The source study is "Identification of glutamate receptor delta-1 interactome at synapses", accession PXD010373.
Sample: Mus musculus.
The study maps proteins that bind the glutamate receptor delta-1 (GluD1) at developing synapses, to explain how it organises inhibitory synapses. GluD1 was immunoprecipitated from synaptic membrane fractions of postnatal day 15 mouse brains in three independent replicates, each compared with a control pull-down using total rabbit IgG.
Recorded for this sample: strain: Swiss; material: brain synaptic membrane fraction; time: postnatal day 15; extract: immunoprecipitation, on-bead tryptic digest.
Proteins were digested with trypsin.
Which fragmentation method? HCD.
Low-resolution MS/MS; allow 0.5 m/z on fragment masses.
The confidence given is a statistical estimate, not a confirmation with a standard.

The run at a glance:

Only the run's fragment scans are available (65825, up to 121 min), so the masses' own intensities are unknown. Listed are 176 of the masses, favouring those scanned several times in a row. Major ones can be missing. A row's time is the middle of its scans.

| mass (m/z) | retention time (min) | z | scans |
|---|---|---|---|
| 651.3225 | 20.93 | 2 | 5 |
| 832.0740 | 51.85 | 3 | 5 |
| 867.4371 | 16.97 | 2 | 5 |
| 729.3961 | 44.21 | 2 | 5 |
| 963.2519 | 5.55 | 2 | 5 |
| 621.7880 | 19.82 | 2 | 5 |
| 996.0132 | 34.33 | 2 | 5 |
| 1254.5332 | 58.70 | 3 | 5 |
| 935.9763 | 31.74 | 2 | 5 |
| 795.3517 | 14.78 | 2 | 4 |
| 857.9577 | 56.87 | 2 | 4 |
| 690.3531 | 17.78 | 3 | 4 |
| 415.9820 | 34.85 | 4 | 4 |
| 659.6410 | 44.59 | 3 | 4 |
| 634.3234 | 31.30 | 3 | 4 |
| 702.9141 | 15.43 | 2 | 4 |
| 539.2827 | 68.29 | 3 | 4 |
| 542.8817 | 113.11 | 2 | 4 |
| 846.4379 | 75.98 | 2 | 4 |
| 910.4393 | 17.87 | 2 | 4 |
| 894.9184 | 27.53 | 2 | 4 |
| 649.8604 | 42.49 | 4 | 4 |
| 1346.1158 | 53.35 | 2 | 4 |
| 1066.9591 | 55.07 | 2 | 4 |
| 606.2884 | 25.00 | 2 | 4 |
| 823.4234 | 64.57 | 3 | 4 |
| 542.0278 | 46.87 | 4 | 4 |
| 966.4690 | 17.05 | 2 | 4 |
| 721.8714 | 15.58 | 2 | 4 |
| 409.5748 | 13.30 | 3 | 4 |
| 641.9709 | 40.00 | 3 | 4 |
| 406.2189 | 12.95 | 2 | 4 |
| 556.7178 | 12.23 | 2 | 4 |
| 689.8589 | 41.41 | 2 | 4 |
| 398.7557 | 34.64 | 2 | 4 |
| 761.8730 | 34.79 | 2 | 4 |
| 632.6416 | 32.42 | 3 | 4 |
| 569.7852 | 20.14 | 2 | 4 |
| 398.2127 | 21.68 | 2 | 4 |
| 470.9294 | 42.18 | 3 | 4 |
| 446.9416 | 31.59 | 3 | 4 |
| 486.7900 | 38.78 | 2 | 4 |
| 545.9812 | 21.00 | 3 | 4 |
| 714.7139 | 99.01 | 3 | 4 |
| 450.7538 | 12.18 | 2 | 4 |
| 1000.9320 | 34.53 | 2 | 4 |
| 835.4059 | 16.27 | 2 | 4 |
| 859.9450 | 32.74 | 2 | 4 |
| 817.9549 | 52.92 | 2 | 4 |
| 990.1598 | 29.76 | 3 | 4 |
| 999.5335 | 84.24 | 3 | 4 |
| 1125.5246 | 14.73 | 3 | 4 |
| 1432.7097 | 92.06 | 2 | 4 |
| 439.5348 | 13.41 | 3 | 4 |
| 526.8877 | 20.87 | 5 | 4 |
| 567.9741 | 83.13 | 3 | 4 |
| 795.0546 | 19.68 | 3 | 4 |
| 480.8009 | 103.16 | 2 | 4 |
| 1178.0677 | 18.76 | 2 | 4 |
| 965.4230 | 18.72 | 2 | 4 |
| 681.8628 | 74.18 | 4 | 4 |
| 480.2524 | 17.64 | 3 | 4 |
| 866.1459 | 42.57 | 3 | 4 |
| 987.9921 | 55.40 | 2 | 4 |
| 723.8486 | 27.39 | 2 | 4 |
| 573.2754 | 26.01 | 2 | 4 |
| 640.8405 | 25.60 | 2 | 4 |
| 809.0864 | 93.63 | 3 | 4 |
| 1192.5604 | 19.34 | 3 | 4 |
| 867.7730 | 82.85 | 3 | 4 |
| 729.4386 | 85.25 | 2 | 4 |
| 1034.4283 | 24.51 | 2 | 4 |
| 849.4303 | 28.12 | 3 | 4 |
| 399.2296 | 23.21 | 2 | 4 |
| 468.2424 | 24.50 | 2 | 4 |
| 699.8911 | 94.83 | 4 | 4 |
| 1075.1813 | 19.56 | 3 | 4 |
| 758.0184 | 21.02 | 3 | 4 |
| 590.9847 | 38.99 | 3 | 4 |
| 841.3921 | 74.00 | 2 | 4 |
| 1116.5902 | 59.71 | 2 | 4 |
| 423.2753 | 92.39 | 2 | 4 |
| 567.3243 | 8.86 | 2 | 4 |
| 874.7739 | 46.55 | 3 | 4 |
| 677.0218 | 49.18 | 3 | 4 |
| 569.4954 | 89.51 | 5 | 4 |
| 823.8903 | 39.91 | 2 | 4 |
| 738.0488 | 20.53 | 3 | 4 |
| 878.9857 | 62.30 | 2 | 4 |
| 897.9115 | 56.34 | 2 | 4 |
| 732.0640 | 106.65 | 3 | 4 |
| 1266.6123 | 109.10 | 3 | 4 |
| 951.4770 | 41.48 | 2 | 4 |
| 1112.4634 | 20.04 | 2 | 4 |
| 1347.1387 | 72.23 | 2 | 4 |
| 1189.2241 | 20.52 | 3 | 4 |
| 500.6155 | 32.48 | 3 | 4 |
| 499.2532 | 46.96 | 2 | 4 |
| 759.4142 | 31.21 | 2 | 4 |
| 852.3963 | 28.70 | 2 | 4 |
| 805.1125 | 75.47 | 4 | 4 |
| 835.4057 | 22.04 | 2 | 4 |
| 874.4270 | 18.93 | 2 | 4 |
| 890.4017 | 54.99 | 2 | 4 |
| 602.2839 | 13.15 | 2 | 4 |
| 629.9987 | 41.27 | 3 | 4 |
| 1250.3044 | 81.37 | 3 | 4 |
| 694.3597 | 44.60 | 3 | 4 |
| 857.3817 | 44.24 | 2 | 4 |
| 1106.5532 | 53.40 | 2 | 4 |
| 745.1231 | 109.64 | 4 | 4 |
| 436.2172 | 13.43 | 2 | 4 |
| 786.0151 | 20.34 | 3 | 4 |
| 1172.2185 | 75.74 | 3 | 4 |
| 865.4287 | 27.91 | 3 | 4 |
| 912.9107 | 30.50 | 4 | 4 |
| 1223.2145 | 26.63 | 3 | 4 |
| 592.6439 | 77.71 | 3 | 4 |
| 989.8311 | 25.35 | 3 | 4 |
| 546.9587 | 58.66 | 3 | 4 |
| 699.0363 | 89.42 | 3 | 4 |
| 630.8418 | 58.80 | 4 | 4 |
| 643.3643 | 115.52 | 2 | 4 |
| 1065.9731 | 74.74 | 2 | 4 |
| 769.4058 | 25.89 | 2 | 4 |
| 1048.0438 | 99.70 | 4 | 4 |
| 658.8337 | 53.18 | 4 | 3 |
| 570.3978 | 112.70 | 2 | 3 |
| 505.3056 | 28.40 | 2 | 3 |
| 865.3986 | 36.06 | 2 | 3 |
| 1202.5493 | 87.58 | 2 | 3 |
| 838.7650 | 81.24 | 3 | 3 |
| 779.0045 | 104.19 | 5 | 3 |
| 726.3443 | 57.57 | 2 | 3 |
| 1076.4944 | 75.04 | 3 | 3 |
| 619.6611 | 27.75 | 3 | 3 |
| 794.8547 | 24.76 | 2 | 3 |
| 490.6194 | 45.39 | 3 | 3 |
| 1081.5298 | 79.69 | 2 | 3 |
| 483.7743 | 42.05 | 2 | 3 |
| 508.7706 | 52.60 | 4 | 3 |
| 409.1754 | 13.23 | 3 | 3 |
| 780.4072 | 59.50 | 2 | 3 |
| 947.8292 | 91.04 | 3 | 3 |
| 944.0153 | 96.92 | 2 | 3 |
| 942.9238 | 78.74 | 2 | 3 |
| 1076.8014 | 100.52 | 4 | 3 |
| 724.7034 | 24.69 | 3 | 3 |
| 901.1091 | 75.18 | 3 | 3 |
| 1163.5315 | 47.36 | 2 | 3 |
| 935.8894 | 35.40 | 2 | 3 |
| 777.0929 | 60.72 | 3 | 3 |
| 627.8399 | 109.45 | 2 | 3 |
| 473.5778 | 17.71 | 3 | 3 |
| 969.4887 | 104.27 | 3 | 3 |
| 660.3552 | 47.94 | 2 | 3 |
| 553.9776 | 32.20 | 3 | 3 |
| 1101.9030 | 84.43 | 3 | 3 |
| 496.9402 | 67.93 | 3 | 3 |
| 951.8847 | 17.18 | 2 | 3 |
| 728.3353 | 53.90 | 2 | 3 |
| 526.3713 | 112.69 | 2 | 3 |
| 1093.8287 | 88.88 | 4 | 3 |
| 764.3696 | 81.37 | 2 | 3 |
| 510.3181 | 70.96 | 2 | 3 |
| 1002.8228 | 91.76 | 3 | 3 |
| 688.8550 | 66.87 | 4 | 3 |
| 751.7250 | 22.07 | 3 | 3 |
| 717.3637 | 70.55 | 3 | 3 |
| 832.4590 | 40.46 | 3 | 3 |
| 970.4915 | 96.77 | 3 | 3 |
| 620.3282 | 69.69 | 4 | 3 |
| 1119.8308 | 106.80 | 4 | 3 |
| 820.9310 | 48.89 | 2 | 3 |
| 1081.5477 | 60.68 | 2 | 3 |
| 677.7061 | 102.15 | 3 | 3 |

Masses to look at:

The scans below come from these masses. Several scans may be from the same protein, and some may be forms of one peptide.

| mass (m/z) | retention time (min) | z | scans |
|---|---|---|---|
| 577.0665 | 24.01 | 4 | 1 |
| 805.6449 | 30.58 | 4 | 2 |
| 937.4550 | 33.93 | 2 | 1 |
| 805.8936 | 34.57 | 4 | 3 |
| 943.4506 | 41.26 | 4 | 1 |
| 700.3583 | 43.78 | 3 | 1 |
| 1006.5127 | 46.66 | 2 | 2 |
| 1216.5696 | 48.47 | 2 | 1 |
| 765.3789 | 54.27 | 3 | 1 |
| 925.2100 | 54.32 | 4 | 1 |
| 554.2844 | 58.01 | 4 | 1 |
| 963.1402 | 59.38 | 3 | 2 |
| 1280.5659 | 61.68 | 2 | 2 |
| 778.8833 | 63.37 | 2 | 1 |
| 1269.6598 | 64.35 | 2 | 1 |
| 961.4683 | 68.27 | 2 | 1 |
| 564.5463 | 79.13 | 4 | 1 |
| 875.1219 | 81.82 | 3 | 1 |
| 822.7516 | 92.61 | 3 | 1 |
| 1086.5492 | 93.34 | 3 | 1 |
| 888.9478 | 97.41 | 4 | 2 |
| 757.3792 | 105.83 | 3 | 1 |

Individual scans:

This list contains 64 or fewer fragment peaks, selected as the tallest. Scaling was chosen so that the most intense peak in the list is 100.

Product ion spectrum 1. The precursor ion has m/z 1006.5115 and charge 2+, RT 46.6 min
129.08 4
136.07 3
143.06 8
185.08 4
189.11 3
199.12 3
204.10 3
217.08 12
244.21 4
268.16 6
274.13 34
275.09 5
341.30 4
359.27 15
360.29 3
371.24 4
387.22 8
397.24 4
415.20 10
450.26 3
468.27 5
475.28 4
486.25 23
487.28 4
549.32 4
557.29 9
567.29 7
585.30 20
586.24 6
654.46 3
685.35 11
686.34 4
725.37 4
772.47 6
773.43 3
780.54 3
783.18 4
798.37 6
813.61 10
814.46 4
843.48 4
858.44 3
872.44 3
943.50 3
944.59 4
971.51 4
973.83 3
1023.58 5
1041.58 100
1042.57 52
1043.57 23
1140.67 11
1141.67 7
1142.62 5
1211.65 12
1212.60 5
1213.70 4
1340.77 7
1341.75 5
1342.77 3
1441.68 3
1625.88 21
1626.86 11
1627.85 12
Putative peptide: SEGIPSTEAVPTASPLSGSPK, 99%
Protein: Mitogen-activated protein kinase kinase kinase 13 (Map3k13, Q1HKZ5)
Fragment assignments: 244.21 = y2; 475.28 = y5; 685.35 = y7; 772.47 = y8; 843.48 = y9; 944.59 = y10; 1041.58 = y11; 1140.67 = y12; 1211.65 = y13; 1340.77 = y14; 1441.68 = y15; 1625.88 = y17; 813.61 = y17 2+; 217.08 = b2; 274.13 = b3; 387.22 = b4; 872.44 = b9; 971.51 = b10; 129.08 = y1-H2O; 371.24 = y4-NH3; 1023.58 = y11-H2O; 199.12 = b2-H2O; 654.46 = b7-H2O; 189.11 = a2; 359.27 = a4; 943.50 = a10; 686.34 = y7 13C; 1042.57 = y11 13C; 1341.75 = y14 13C; 1626.86 = y17 13C

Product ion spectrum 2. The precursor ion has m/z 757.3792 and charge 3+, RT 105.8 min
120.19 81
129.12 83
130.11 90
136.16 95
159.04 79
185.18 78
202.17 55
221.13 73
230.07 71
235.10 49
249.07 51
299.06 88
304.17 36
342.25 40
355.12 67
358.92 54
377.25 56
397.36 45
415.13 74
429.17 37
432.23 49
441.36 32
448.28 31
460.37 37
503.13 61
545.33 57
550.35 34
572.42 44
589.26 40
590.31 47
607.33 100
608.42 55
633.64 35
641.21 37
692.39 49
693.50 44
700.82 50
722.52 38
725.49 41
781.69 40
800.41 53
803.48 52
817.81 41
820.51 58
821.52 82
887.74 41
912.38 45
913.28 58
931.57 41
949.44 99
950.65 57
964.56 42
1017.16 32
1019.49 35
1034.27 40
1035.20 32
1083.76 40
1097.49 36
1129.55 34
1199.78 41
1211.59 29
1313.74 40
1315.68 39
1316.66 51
Putative peptide: NDFAFILHLADQYDPLYSK, 99%
Protein: Volume-regulated anion channel subunit LRRC8B (Lrrc8b, Q5DU41)
Fragment assignments: 397.36 = y3; 607.33 = y5; 722.52 = y6; 1199.78 = y10; 725.49 = y12 2+; 912.38 = y15 2+; 230.07 = b2; 377.25 = b3; 448.28 = b4; 821.52 = b7; 1019.49 = b17 2+; 129.12 = y1-H2O; 202.17 = a2; 120.19 = F immonium; 136.16 = Y immonium

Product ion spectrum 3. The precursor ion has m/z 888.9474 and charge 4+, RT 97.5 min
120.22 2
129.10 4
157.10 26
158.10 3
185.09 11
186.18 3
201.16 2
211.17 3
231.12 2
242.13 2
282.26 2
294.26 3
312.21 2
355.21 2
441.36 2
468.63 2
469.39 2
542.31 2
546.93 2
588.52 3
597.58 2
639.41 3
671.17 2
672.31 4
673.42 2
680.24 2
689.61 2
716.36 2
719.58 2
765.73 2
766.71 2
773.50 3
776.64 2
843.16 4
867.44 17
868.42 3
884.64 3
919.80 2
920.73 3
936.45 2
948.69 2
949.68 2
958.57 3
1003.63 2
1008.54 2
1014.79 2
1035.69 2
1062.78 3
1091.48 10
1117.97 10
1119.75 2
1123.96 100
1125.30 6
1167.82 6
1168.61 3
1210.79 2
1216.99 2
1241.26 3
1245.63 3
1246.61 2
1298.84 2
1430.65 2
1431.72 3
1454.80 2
Putative peptide: SPPGSARPQELVGTFIQQEVGKLEDDTSGSFFK isolated at M+1, 90%
Protein: Protein transport protein Sec16A (Sec16a, E9QAT4)
Fragment assignments: 294.26 = y2; 672.31 = y6; 773.50 = y7; 1245.63 = y11; 1430.65 = y13; 1014.79 = y18 2+; 185.09 = b2; 689.61 = b14 2+; 1210.79 = b23 2+; 129.10 = y1-H2O; 157.10 = a2; 120.22 = F immonium; 673.42 = y6 13C; 1246.61 = y11 13C

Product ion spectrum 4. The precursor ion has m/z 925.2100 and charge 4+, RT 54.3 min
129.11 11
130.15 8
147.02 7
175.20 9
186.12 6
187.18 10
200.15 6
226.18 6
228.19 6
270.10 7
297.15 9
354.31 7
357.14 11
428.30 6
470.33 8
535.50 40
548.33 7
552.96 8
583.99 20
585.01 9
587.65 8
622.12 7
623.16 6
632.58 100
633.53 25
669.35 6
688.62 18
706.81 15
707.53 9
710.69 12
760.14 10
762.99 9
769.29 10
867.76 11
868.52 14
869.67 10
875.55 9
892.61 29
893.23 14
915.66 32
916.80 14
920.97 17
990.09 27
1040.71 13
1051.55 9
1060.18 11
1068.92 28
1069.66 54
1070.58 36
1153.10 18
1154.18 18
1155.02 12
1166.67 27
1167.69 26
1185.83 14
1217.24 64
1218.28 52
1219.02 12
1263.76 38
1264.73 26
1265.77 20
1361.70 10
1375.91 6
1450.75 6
Putative peptide: unknown

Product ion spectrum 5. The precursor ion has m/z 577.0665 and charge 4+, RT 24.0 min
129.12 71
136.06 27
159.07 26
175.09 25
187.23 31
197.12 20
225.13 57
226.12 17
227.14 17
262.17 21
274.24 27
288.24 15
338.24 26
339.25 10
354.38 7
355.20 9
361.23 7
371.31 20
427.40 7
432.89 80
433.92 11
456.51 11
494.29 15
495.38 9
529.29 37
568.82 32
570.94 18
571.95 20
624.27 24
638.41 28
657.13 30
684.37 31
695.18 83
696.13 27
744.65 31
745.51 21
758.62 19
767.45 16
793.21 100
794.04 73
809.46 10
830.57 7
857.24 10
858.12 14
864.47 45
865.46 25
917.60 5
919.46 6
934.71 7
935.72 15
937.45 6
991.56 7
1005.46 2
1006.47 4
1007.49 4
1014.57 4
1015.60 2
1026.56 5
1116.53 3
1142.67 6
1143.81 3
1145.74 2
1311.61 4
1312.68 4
Putative peptide: SHLVGVKPVEADRANMVVEVR, 99%
Protein: Protein transport protein Sec16A (Sec16a, E9QAT4)
Fragment assignments: 175.09 = y1; 274.24 = y2; 744.65 = y13 2+; 793.21 = y14 2+; 529.29 = y14 3+; 857.24 = y15 2+; 571.95 = y15 3+; 657.13 = y18 3+; 225.13 = b2; 338.24 = b3; 494.29 = b5; 361.23 = b7 2+; 197.12 = a2; 695.18 = y12 2+ or b13 2+

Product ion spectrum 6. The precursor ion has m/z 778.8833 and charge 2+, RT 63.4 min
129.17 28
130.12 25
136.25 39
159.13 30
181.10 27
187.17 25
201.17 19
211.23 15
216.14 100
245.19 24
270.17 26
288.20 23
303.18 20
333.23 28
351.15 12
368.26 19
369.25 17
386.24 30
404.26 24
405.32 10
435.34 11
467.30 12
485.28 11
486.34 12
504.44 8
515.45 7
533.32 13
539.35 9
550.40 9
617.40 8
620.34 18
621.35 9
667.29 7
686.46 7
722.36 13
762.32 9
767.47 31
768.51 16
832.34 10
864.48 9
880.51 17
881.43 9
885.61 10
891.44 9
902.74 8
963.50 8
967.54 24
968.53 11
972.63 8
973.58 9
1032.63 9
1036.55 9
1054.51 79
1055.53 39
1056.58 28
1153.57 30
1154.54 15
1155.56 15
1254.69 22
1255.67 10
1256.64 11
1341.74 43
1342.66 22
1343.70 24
Putative peptide: SQSTVSSIFSEAWK, 99%
Protein: Ras association (RalGDS/AF-6) and pleckstrin homology domains 1 (Raph1, F2Z3U3)
Fragment assignments: 333.23 = y2; 533.32 = y4; 620.34 = y5; 767.47 = y6; 880.51 = y7; 967.54 = y8; 1054.51 = y9; 1254.69 = y11; 1341.74 = y12; 216.14 = b2; 303.18 = b3; 129.17 = y1-H2O; 515.45 = y4-H2O; 1036.55 = y9-H2O; 485.28 = b5-H2O; 486.34 = b5-NH3; 386.24 = b4-H2O or y3-H2O; 404.26 = b4 or y3; 1153.57 = b11 or y10; 159.13 = W immonium; 621.35 = y5 13C; 768.51 = y6 13C; 881.43 = y7 13C; 968.53 = y8 13C; 1055.53 = y9 13C; 1255.67 = y11 13C; 1342.66 = y12 13C

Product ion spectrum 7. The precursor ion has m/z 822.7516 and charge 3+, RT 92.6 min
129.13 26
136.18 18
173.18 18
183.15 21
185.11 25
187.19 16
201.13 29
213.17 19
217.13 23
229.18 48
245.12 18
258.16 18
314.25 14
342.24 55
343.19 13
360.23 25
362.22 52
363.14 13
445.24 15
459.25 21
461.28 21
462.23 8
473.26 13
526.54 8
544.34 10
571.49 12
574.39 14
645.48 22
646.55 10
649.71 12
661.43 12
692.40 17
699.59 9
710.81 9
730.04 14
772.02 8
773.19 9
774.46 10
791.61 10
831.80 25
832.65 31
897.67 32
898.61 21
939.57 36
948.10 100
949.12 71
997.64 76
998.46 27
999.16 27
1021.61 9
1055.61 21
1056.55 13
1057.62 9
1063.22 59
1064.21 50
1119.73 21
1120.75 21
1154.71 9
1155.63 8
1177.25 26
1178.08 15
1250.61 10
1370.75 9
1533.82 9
Putative peptide: IDIMVTMGFARDEINDALVSQK, 99%
Protein: Serine/threonine-protein kinase MARK1 (Mark1, Q8VHJ5)
Fragment assignments: 362.22 = y3; 461.28 = y4; 574.39 = y5; 645.48 = y6; 730.04 = y13 2+; 897.67 = y16 2+; 948.10 = y17 2+; 997.64 = y18 2+; 1063.22 = y19 2+; 1119.73 = y20 2+; 1177.25 = y21 2+; 229.18 = b2; 342.24 = b3; 473.26 = b4; 129.13 = y1-H2O; 258.16 = y2-NH3; 1370.75 = y12-NH3; 201.13 = a2; 314.25 = a3; 445.24 = a4; 544.34 = a5; 363.14 = y3 13C; 462.23 = y4 13C; 646.55 = y6 13C

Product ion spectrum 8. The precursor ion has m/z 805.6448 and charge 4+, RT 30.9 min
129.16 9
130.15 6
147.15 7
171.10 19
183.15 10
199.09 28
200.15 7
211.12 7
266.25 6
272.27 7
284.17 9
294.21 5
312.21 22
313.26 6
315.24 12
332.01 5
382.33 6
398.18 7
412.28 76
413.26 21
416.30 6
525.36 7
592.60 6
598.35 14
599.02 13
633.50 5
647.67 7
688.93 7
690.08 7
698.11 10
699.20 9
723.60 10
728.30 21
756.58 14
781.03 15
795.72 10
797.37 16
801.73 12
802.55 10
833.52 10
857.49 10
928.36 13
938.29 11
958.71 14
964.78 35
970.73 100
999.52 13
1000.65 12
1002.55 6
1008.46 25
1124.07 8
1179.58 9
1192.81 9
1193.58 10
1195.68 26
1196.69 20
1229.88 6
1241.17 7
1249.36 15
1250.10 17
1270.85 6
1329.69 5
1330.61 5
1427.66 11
Putative peptide: TPLPTVNERDTENHTSVDGYTETHIPPAK, 99%
Protein: Serine/threonine-protein kinase MARK1 (Mark1, Q8VHJ5)
Fragment assignments: 147.15 = y1; 315.24 = y3; 412.28 = y4; 525.36 = y5; 382.33 = y7 2+; 1427.66 = y13; 1249.36 = y22 2+; 199.09 = b2; 312.21 = b3; 1008.46 = b9; 129.16 = y1-H2O; 1195.68 = y11-H2O; 294.21 = b3-H2O; 171.10 = a2; 284.17 = a3; 598.35 = b16 3+ or y11-H2O 2+; 413.26 = y4 13C; 1196.69 = y11-H2O 13C

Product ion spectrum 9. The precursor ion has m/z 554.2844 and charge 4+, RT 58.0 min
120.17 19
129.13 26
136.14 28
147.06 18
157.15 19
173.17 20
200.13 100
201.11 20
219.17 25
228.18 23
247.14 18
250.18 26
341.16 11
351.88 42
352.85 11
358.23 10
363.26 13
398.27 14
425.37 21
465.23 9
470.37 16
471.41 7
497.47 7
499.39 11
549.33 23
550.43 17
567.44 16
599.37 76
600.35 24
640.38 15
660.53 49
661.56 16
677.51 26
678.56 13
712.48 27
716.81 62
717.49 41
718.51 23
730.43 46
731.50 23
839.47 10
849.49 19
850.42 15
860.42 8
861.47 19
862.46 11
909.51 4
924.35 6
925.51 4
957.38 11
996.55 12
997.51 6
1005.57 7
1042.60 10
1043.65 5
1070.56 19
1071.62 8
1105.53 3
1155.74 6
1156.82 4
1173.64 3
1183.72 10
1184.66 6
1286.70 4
Putative peptide: ALREPYMDEIFHLPQAQR, 98%
Protein: Dol-P-Glc:Glc(2)Man(9)GlcNAc(2)-PP-Dol alpha-1,2-glucosyltransferase (Alg10b, Q3UGP8)
Fragment assignments: 599.37 = y5; 712.48 = y6; 849.49 = y7; 425.37 = y7 2+; 996.55 = y8; 341.16 = b3; 470.37 = b4; 567.44 = b5; 730.43 = b6; 861.47 = b7; 1105.53 = b9; 549.33 = b5-H2O; 157.15 = a2 or y1-H2O; 677.51 = y11 2+ or y16 3+; 120.17 = F immonium; 136.14 = Y immonium; 471.41 = b4 13C; 600.35 = y5 13C; 731.50 = b6 13C; 862.46 = b7 13C; 997.51 = y8 13C

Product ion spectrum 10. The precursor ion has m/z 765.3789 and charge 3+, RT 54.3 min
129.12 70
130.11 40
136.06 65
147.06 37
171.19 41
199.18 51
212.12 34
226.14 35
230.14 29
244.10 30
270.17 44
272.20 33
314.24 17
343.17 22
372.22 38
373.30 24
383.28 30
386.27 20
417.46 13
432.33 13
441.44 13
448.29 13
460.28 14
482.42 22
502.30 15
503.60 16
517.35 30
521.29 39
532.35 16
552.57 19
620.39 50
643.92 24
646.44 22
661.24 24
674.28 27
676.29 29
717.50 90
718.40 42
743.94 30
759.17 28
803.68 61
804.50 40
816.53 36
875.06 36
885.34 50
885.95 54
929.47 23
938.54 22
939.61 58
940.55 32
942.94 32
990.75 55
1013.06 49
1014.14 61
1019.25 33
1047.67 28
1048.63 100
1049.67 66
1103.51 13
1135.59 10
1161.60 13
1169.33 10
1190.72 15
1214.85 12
Putative peptide: TPAFESAREDSSSLVAELQEK, 99%
Protein: RB1-inducible coiled-coil protein 1 (Rb1cc1, Q9ESK9)
Fragment assignments: 147.06 = y1; 517.35 = y4; 646.44 = y5; 717.50 = y6; 816.53 = y7; 929.47 = y8; 1103.51 = y10; 552.57 = y10 2+; 1190.72 = y11; 875.06 = y16 2+; 939.61 = y17 2+; 1013.06 = y18 2+; 1048.63 = y19 2+; 199.18 = b2; 270.17 = b3; 129.12 = y1-H2O; 386.27 = y3-H2O; 171.19 = a2; 718.40 = y6 13C

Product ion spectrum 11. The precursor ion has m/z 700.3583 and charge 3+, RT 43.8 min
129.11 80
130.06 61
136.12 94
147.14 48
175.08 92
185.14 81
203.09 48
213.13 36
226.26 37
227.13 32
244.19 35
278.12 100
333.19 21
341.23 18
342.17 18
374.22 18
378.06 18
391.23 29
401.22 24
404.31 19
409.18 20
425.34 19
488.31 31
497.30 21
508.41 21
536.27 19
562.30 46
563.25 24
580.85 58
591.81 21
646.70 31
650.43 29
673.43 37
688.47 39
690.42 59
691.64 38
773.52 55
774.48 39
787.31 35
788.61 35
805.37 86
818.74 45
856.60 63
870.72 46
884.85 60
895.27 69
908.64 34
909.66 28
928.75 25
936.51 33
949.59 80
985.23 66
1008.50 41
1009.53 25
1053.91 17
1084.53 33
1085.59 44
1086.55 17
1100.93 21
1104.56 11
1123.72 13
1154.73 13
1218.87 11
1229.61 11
Putative peptide: MAESLRIPEGPIDQGTATGR, 99%
Protein: Alpha-(1,6)-fucosyltransferase (Fut8, Q9WTS2)
Fragment assignments: 175.08 = y1; 333.19 = y3; 404.31 = y4; 562.30 = y6; 690.42 = y7; 805.37 = y8; 508.41 = y10 2+; 884.85 = y17 2+; 203.09 = b2; 688.47 = b6; 1084.53 = b10; 391.23 = a4; 401.22 = b7 2+ or b4-H2O

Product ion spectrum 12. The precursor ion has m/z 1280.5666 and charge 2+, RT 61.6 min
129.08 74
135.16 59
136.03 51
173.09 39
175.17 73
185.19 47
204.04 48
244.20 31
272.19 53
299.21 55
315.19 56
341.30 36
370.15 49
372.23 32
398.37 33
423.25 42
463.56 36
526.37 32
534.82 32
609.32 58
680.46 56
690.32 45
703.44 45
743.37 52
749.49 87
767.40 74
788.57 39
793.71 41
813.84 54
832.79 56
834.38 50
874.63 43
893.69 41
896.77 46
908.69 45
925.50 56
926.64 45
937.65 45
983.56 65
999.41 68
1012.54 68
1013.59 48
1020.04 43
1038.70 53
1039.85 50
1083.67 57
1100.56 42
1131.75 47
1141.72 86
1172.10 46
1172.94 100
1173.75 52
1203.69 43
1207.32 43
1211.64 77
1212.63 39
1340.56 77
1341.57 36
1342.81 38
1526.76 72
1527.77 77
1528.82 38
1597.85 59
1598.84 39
Putative peptide: TVNMEDSWAGEEGAASSASASVTFR, 99%
Protein: E3 ubiquitin-protein ligase TRIM32 (Trim32, Q8CH72)
Fragment assignments: 175.17 = y1; 423.25 = y3; 609.32 = y5; 680.46 = y6; 767.40 = y7; 925.50 = y9; 1012.54 = y10; 1083.67 = y11; 1211.64 = y13; 1340.56 = y14; 1526.76 = y16; 1597.85 = y17; 315.19 = b3; 690.32 = b6; 173.09 = a2; 1013.59 = y10 13C; 1212.63 = y13 13C; 1341.57 = y14 13C; 1527.77 = y16 13C; 1598.84 = y17 13C

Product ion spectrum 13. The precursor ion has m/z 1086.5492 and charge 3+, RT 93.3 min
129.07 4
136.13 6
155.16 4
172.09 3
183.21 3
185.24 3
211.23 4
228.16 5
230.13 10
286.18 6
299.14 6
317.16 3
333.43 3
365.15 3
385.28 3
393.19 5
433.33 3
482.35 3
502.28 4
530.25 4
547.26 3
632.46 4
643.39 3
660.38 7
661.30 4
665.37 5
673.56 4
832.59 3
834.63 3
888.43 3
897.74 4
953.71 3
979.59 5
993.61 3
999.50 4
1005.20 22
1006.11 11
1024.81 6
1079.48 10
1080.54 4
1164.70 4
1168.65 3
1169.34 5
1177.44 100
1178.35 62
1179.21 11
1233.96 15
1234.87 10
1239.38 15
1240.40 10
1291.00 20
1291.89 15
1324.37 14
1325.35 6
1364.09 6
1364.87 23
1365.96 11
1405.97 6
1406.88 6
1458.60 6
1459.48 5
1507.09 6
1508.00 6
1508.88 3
Putative peptide: GSTPGMFNLPVSLYVTSQSEVLVADRGNYR, 90%
Protein: E3 ubiquitin-protein ligase TRIM32 (Trim32, Q8CH72)
Fragment assignments: 665.37 = y5; 333.43 = y5 2+; 897.74 = y16 2+; 1079.48 = y19 2+; 1177.44 = y21 2+; 1233.96 = y22 2+; 1291.00 = y23 2+; 1005.20 = y27 3+; 1239.38 = b24 2+; 228.16 = b3-H2O; 660.38 = b7-H2O; 136.13 = Y immonium

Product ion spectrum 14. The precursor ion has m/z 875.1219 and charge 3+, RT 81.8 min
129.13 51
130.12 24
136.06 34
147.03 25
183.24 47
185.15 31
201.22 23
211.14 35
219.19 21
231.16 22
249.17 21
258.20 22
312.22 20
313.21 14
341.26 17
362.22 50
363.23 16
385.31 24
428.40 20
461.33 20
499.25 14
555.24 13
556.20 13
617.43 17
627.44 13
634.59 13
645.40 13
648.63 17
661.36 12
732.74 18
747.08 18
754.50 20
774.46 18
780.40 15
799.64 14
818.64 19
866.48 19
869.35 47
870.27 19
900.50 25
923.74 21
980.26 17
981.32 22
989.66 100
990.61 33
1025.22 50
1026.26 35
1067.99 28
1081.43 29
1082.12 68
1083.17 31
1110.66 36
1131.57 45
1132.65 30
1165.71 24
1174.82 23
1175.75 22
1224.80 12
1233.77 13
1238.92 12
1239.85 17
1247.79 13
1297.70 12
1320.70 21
Putative peptide: RIDIMVTMGFARDEINDALVSQK isolated at M+1, 95%
Protein: Serine/threonine-protein kinase MARK1 (Mark1, Q8VHJ5)
Fragment assignments: 147.03 = y1; 362.22 = y3; 461.33 = y4; 231.16 = y4 2+; 645.40 = y6; 555.24 = y15 3+; 747.08 = y20 3+; 1233.77 = y22 2+; 136.06 = b2 2+; 385.31 = b3; 818.64 = b14 2+; 989.66 = b17 2+; 1025.22 = b18 2+; 1081.43 = b19 2+; 1131.57 = b20 2+; 1174.82 = b21 2+; 1238.92 = b22 2+; 258.20 = y2-NH3; 627.44 = y6-H2O; 1224.80 = y22-H2O 2+; 1165.71 = b21-H2O 2+; 129.13 = a1 or y1-H2O; 363.23 = y3 13C

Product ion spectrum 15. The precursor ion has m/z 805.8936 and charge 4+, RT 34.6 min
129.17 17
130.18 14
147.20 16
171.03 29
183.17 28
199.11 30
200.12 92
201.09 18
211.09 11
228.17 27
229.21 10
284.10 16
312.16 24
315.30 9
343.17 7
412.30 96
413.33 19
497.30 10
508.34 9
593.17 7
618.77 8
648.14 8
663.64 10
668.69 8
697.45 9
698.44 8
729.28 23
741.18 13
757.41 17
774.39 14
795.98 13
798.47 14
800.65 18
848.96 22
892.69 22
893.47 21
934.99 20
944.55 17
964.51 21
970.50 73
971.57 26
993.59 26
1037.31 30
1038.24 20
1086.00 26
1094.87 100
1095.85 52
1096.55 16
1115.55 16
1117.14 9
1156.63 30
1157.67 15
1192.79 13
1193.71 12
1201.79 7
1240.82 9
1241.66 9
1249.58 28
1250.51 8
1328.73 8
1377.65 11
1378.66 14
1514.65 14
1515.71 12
Putative peptide: TPLPTVNERDTENHTSVDGYTETHIPPAK isolated at M+1, 60%; alternatively TPLPTVNERDTEN(deam)HTSVDGYTETHIPPAK, 15%; alternatively TPLPTVNER(cit)DTENHTSVDGYTETHIPPAK, 5%; alternatively TPLPTVN(deam)ERDTENHTSVDGYTETHIPPAK, 5%
Protein: Serine/threonine-protein kinase MARK1 (Mark1, Q8VHJ5)
Fragment assignments, assuming the first: 147.20 = y1; 315.30 = y3; 412.30 = y4; 993.59 = y9; 497.30 = y9 2+; 1156.63 = y10; 1328.73 = y12; 1514.65 = y14; 1249.58 = y22 2+; 970.50 = y26 3+; 199.11 = b2; 312.16 = b3; 129.17 = y1-H2O; 200.12 = y2-H2O; 508.34 = y5-NH3; 413.33 = y4 13C; 1157.67 = y10 13C; 1515.71 = y14 13C

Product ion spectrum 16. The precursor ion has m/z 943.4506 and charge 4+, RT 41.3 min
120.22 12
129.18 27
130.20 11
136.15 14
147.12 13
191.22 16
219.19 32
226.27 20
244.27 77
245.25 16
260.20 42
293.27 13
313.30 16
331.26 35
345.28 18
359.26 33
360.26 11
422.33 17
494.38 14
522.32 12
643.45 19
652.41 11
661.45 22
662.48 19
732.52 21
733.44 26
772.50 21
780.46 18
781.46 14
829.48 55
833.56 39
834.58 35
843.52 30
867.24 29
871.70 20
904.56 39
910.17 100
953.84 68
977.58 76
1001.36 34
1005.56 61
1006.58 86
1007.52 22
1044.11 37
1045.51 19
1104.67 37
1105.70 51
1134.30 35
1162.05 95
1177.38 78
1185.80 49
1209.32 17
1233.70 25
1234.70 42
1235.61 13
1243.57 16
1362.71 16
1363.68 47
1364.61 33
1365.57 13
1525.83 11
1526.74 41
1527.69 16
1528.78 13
Putative peptide: unknown

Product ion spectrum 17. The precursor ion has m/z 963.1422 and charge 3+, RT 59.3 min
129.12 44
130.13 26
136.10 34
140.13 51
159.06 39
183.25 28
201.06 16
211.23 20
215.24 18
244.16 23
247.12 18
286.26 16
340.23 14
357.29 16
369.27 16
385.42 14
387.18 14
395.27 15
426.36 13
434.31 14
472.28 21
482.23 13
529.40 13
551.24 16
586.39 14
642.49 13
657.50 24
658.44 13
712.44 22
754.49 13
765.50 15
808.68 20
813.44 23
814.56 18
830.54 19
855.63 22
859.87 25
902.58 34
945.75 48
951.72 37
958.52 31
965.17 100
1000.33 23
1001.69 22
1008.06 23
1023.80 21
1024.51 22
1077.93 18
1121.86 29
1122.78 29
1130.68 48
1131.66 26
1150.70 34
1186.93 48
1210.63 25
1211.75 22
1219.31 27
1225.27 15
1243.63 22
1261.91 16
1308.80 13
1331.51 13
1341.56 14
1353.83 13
Putative peptide: SSPEIAPSDVTDESEAVTVAGNEKVTPR isolated at M+2, 30%
Protein: Epidermal growth factor receptor substrate 15 (Eps15, P42567), if the peptide is right
Fragment assignments: 472.28 = y4; 586.39 = y11 2+; 1341.56 = y13; 951.72 = y18 2+; 1001.69 = y19 2+; 1186.93 = y23 2+; 808.68 = b16 2+; 712.44 = y6-NH3; 244.16 = a3

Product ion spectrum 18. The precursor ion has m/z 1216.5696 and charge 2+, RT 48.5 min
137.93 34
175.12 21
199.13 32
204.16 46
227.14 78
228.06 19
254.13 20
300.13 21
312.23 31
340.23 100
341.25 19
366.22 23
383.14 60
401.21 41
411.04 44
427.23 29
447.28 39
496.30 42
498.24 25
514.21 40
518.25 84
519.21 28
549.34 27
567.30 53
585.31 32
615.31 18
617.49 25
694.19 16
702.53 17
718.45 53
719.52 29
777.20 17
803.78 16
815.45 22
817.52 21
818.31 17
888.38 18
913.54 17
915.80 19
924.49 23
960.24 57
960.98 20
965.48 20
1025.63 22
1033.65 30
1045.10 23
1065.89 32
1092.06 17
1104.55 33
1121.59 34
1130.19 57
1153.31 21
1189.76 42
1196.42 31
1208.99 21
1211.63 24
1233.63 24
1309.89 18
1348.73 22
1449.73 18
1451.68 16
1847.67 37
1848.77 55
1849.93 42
Putative peptide: SSPEIAPSDVTDESEAVTVAGNEK, 99%
Protein: Epidermal growth factor receptor substrate 15 (Eps15, P42567)
Fragment assignments: 447.28 = y4; 518.25 = y5; 718.45 = y7; 817.52 = y8; 888.38 = y9; 1104.55 = y11; 1233.63 = y12; 1348.73 = y13; 1449.73 = y14; 1847.67 = y18; 924.49 = y18 2+; 960.24 = y19 2+; 175.12 = b2; 401.21 = b4; 514.21 = b5; 585.31 = b6; 254.13 = b3-H2O; 383.14 = b4-H2O; 496.30 = b5-H2O; 567.30 = b6-H2O; 965.48 = b10-H2O; 617.49 = y12 2+ or y6; 519.21 = y5 13C; 719.52 = y7 13C

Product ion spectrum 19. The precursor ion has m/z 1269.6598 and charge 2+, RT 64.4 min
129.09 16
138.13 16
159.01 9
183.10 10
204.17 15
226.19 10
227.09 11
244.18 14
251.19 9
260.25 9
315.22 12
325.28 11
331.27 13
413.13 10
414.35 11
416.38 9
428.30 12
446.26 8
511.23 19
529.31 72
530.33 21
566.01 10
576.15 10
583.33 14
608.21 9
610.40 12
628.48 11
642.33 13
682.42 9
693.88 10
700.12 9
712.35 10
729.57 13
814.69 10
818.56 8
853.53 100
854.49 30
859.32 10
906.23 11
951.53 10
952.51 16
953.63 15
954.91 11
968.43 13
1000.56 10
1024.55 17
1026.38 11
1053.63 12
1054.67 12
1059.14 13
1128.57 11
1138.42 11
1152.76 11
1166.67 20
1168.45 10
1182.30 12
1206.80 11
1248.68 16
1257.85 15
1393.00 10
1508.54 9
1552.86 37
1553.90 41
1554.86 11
Putative peptide: LTQADISEQPAMTTVVPQVPTSPK, 90%
Protein: Ras association (RalGDS/AF-6) and pleckstrin homology domains 1 (Raph1, F2Z3U3)
Fragment assignments: 244.18 = y2; 331.27 = y3; 628.48 = y6; 853.53 = y8; 952.51 = y9; 1152.76 = y11; 1552.86 = y15; 414.35 = b4; 642.33 = b6; 129.09 = y1-H2O; 226.19 = y2-H2O; 610.40 = y6-H2O; 325.28 = b3-H2O; 511.23 = b5-H2O; 712.35 = b7-NH3; 968.43 = b9-H2O; 315.22 = a3; 529.31 = y5 or b5; 854.49 = y8 13C; 1553.90 = y15 13C

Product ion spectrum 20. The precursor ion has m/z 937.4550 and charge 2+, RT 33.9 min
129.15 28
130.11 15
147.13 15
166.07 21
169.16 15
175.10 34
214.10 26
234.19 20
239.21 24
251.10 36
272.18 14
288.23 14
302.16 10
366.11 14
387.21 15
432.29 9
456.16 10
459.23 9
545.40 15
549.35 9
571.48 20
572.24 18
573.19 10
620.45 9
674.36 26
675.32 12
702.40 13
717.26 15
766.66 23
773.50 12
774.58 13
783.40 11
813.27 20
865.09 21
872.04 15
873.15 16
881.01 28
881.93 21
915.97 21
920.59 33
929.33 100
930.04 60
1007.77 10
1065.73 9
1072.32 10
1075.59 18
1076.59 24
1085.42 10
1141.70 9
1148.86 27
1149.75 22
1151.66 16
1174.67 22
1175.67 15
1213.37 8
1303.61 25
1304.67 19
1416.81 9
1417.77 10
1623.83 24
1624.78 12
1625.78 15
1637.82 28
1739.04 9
Putative peptide: IHDNNESYQVGLSELR, 99%
Protein: RB1-inducible coiled-coil protein 1 (Rb1cc1, Q9ESK9)
Fragment assignments: 175.10 = y1; 288.23 = y2; 674.36 = y6; 773.50 = y7; 1151.66 = y10; 1623.83 = y14; 881.01 = y15 2+; 251.10 = b2; 366.11 = b3; 929.33 = parent-NH3 2+; 675.32 = y6 13C; 1624.78 = y14 13C

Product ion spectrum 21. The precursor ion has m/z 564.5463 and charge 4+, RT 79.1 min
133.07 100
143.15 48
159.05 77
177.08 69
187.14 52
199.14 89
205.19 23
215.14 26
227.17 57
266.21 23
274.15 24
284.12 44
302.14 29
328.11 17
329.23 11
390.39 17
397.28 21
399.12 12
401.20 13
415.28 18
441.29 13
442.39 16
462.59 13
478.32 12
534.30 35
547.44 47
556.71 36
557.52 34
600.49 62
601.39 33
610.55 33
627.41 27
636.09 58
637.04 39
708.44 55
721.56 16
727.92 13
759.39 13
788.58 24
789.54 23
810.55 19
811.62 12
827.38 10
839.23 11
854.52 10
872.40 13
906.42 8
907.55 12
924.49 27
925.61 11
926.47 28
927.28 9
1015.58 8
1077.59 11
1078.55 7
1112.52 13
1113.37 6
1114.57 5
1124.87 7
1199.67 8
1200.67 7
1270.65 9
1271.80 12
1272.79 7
Putative peptide: LLVDWSTGIASGMNYLHLHK, 99%
Protein: Mitogen-activated protein kinase kinase kinase 13 (Map3k13, Q1HKZ5)
Fragment assignments: 284.12 = y2; 397.28 = y3; 534.30 = y4; 810.55 = y6; 924.49 = y7; 1112.52 = y9; 556.71 = y9 2+; 1199.67 = y10; 600.49 = y10 2+; 1270.65 = y11; 636.09 = y11 2+; 227.17 = b2; 441.29 = b4; 627.41 = b5; 872.40 = b8; 266.21 = y2-H2O; 906.42 = y7-H2O; 854.52 = b8-H2O; 199.14 = a2; 159.05 = W immonium; 811.62 = y6 13C; 925.61 = y7 13C; 1113.37 = y9 13C

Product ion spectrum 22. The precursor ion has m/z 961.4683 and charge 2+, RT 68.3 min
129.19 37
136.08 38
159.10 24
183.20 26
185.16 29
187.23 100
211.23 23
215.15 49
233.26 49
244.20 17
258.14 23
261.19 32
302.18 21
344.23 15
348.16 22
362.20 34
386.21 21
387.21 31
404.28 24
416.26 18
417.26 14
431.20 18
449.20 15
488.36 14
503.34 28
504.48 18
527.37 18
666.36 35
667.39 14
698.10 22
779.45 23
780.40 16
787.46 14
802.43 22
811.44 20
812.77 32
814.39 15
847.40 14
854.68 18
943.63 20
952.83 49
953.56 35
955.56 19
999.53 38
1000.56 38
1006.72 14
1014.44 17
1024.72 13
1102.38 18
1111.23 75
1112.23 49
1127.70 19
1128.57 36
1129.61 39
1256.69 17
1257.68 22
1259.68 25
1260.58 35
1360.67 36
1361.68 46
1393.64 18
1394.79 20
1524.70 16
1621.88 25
Putative peptide: TISPYTMEGYLYVQEK, 99%
Protein: Rho GTPase-activating protein 26 (Arhgap26, Q6ZQ82)
Fragment assignments: 404.28 = y3; 503.34 = y4; 666.36 = y5; 779.45 = y6; 999.53 = y8; 1128.57 = y9; 1259.68 = y10; 1360.67 = y11; 854.68 = y14 2+; 215.15 = b2; 302.18 = b3; 1256.69 = b11; 129.19 = y1-H2O; 258.14 = y2-H2O; 386.21 = y3-H2O; 387.21 = y3-NH3; 187.23 = a2; 952.83 = parent-H2O 2+; 136.08 = Y immonium; 667.39 = y5 13C

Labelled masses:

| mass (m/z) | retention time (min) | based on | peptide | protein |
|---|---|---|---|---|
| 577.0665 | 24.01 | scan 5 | SHLVGVKPVEADRANMVVEVR | Sec16a |
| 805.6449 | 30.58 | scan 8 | TPLPTVNERDTENHTSVDGYTETHIPPAK | Mark1 |
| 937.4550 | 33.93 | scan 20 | IHDNNESYQVGLSELR | Rb1cc1 |
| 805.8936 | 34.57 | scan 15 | TPLPTVNERDTENHTSVDGYTETHIPPAK isolated at M+1 (modification uncertain) | Mark1 |
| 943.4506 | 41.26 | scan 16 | unknown | - |
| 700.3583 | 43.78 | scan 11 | MAESLRIPEGPIDQGTATGR | Fut8 |
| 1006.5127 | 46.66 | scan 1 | SEGIPSTEAVPTASPLSGSPK | Map3k13 |
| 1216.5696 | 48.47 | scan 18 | SSPEIAPSDVTDESEAVTVAGNEK | Eps15 |
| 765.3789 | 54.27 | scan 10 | TPAFESAREDSSSLVAELQEK | Rb1cc1 |
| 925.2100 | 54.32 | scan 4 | unknown | - |
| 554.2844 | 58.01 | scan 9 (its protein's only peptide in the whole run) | ALREPYMDEIFHLPQAQR | Alg10b (rests on one peptide) |
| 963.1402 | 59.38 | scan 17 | SSPEIAPSDVTDESEAVTVAGNEKVTPR isolated at M+2 (only a guess) | Eps15, if the peptide is right |
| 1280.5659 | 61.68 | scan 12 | TVNMEDSWAGEEGAASSASASVTFR | Trim32 |
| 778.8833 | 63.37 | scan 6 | SQSTVSSIFSEAWK | Raph1 |
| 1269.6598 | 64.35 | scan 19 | LTQADISEQPAMTTVVPQVPTSPK | Raph1 |
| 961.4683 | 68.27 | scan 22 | TISPYTMEGYLYVQEK | Arhgap26 |
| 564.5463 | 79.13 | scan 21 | LLVDWSTGIASGMNYLHLHK | Map3k13 |
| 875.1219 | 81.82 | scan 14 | RIDIMVTMGFARDEINDALVSQK isolated at M+1 | Mark1 |
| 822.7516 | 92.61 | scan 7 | IDIMVTMGFARDEINDALVSQK | Mark1 |
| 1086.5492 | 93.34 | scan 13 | GSTPGMFNLPVSLYVTSQSEVLVADRGNYR | Trim32 |
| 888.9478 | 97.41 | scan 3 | SPPGSARPQELVGTFIQQEVGKLEDDTSGSFFK isolated at M+1 | Sec16a |
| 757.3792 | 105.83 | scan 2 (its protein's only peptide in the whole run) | NDFAFILHLADQYDPLYSK | Lrrc8b (rests on one peptide) |

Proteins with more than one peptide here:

- Scans 1 and 21: 2 peptides of Mitogen-activated protein kinase kinase kinase 13 (Map3k13, Q1HKZ5). These scans cover residues 254-273 and 553-573 of its 959 residues.
- Scans 3 and 5: 2 peptides of Protein transport protein Sec16A (Sec16a, E9QAT4). These scans cover residues 554-586 and 638-658 of its 2357 residues.
- Scans 6 and 19: 2 peptides of Ras association (RalGDS/AF-6) and pleckstrin homology domains 1 (Raph1, F2Z3U3). These scans cover residues 570-583 and 1148-1171 of its 1266 residues.
- Scans 7, 8, 14 and 15: 3 peptides of Serine/threonine-protein kinase MARK1 (Mark1, Q8VHJ5). These scans cover residues 5-33 and 335-357 of its 795 residues.
- Scans 10 and 20: 2 peptides of RB1-inducible coiled-coil protein 1 (Rb1cc1, Q9ESK9). These scans cover residues 1107-1122 and 1270-1290 of its 1588 residues.
- Scans 12 and 13: 2 peptides of E3 ubiquitin-protein ligase TRIM32 (Trim32, Q8CH72). These scans cover residues 301-325 and 367-396 of its 655 residues.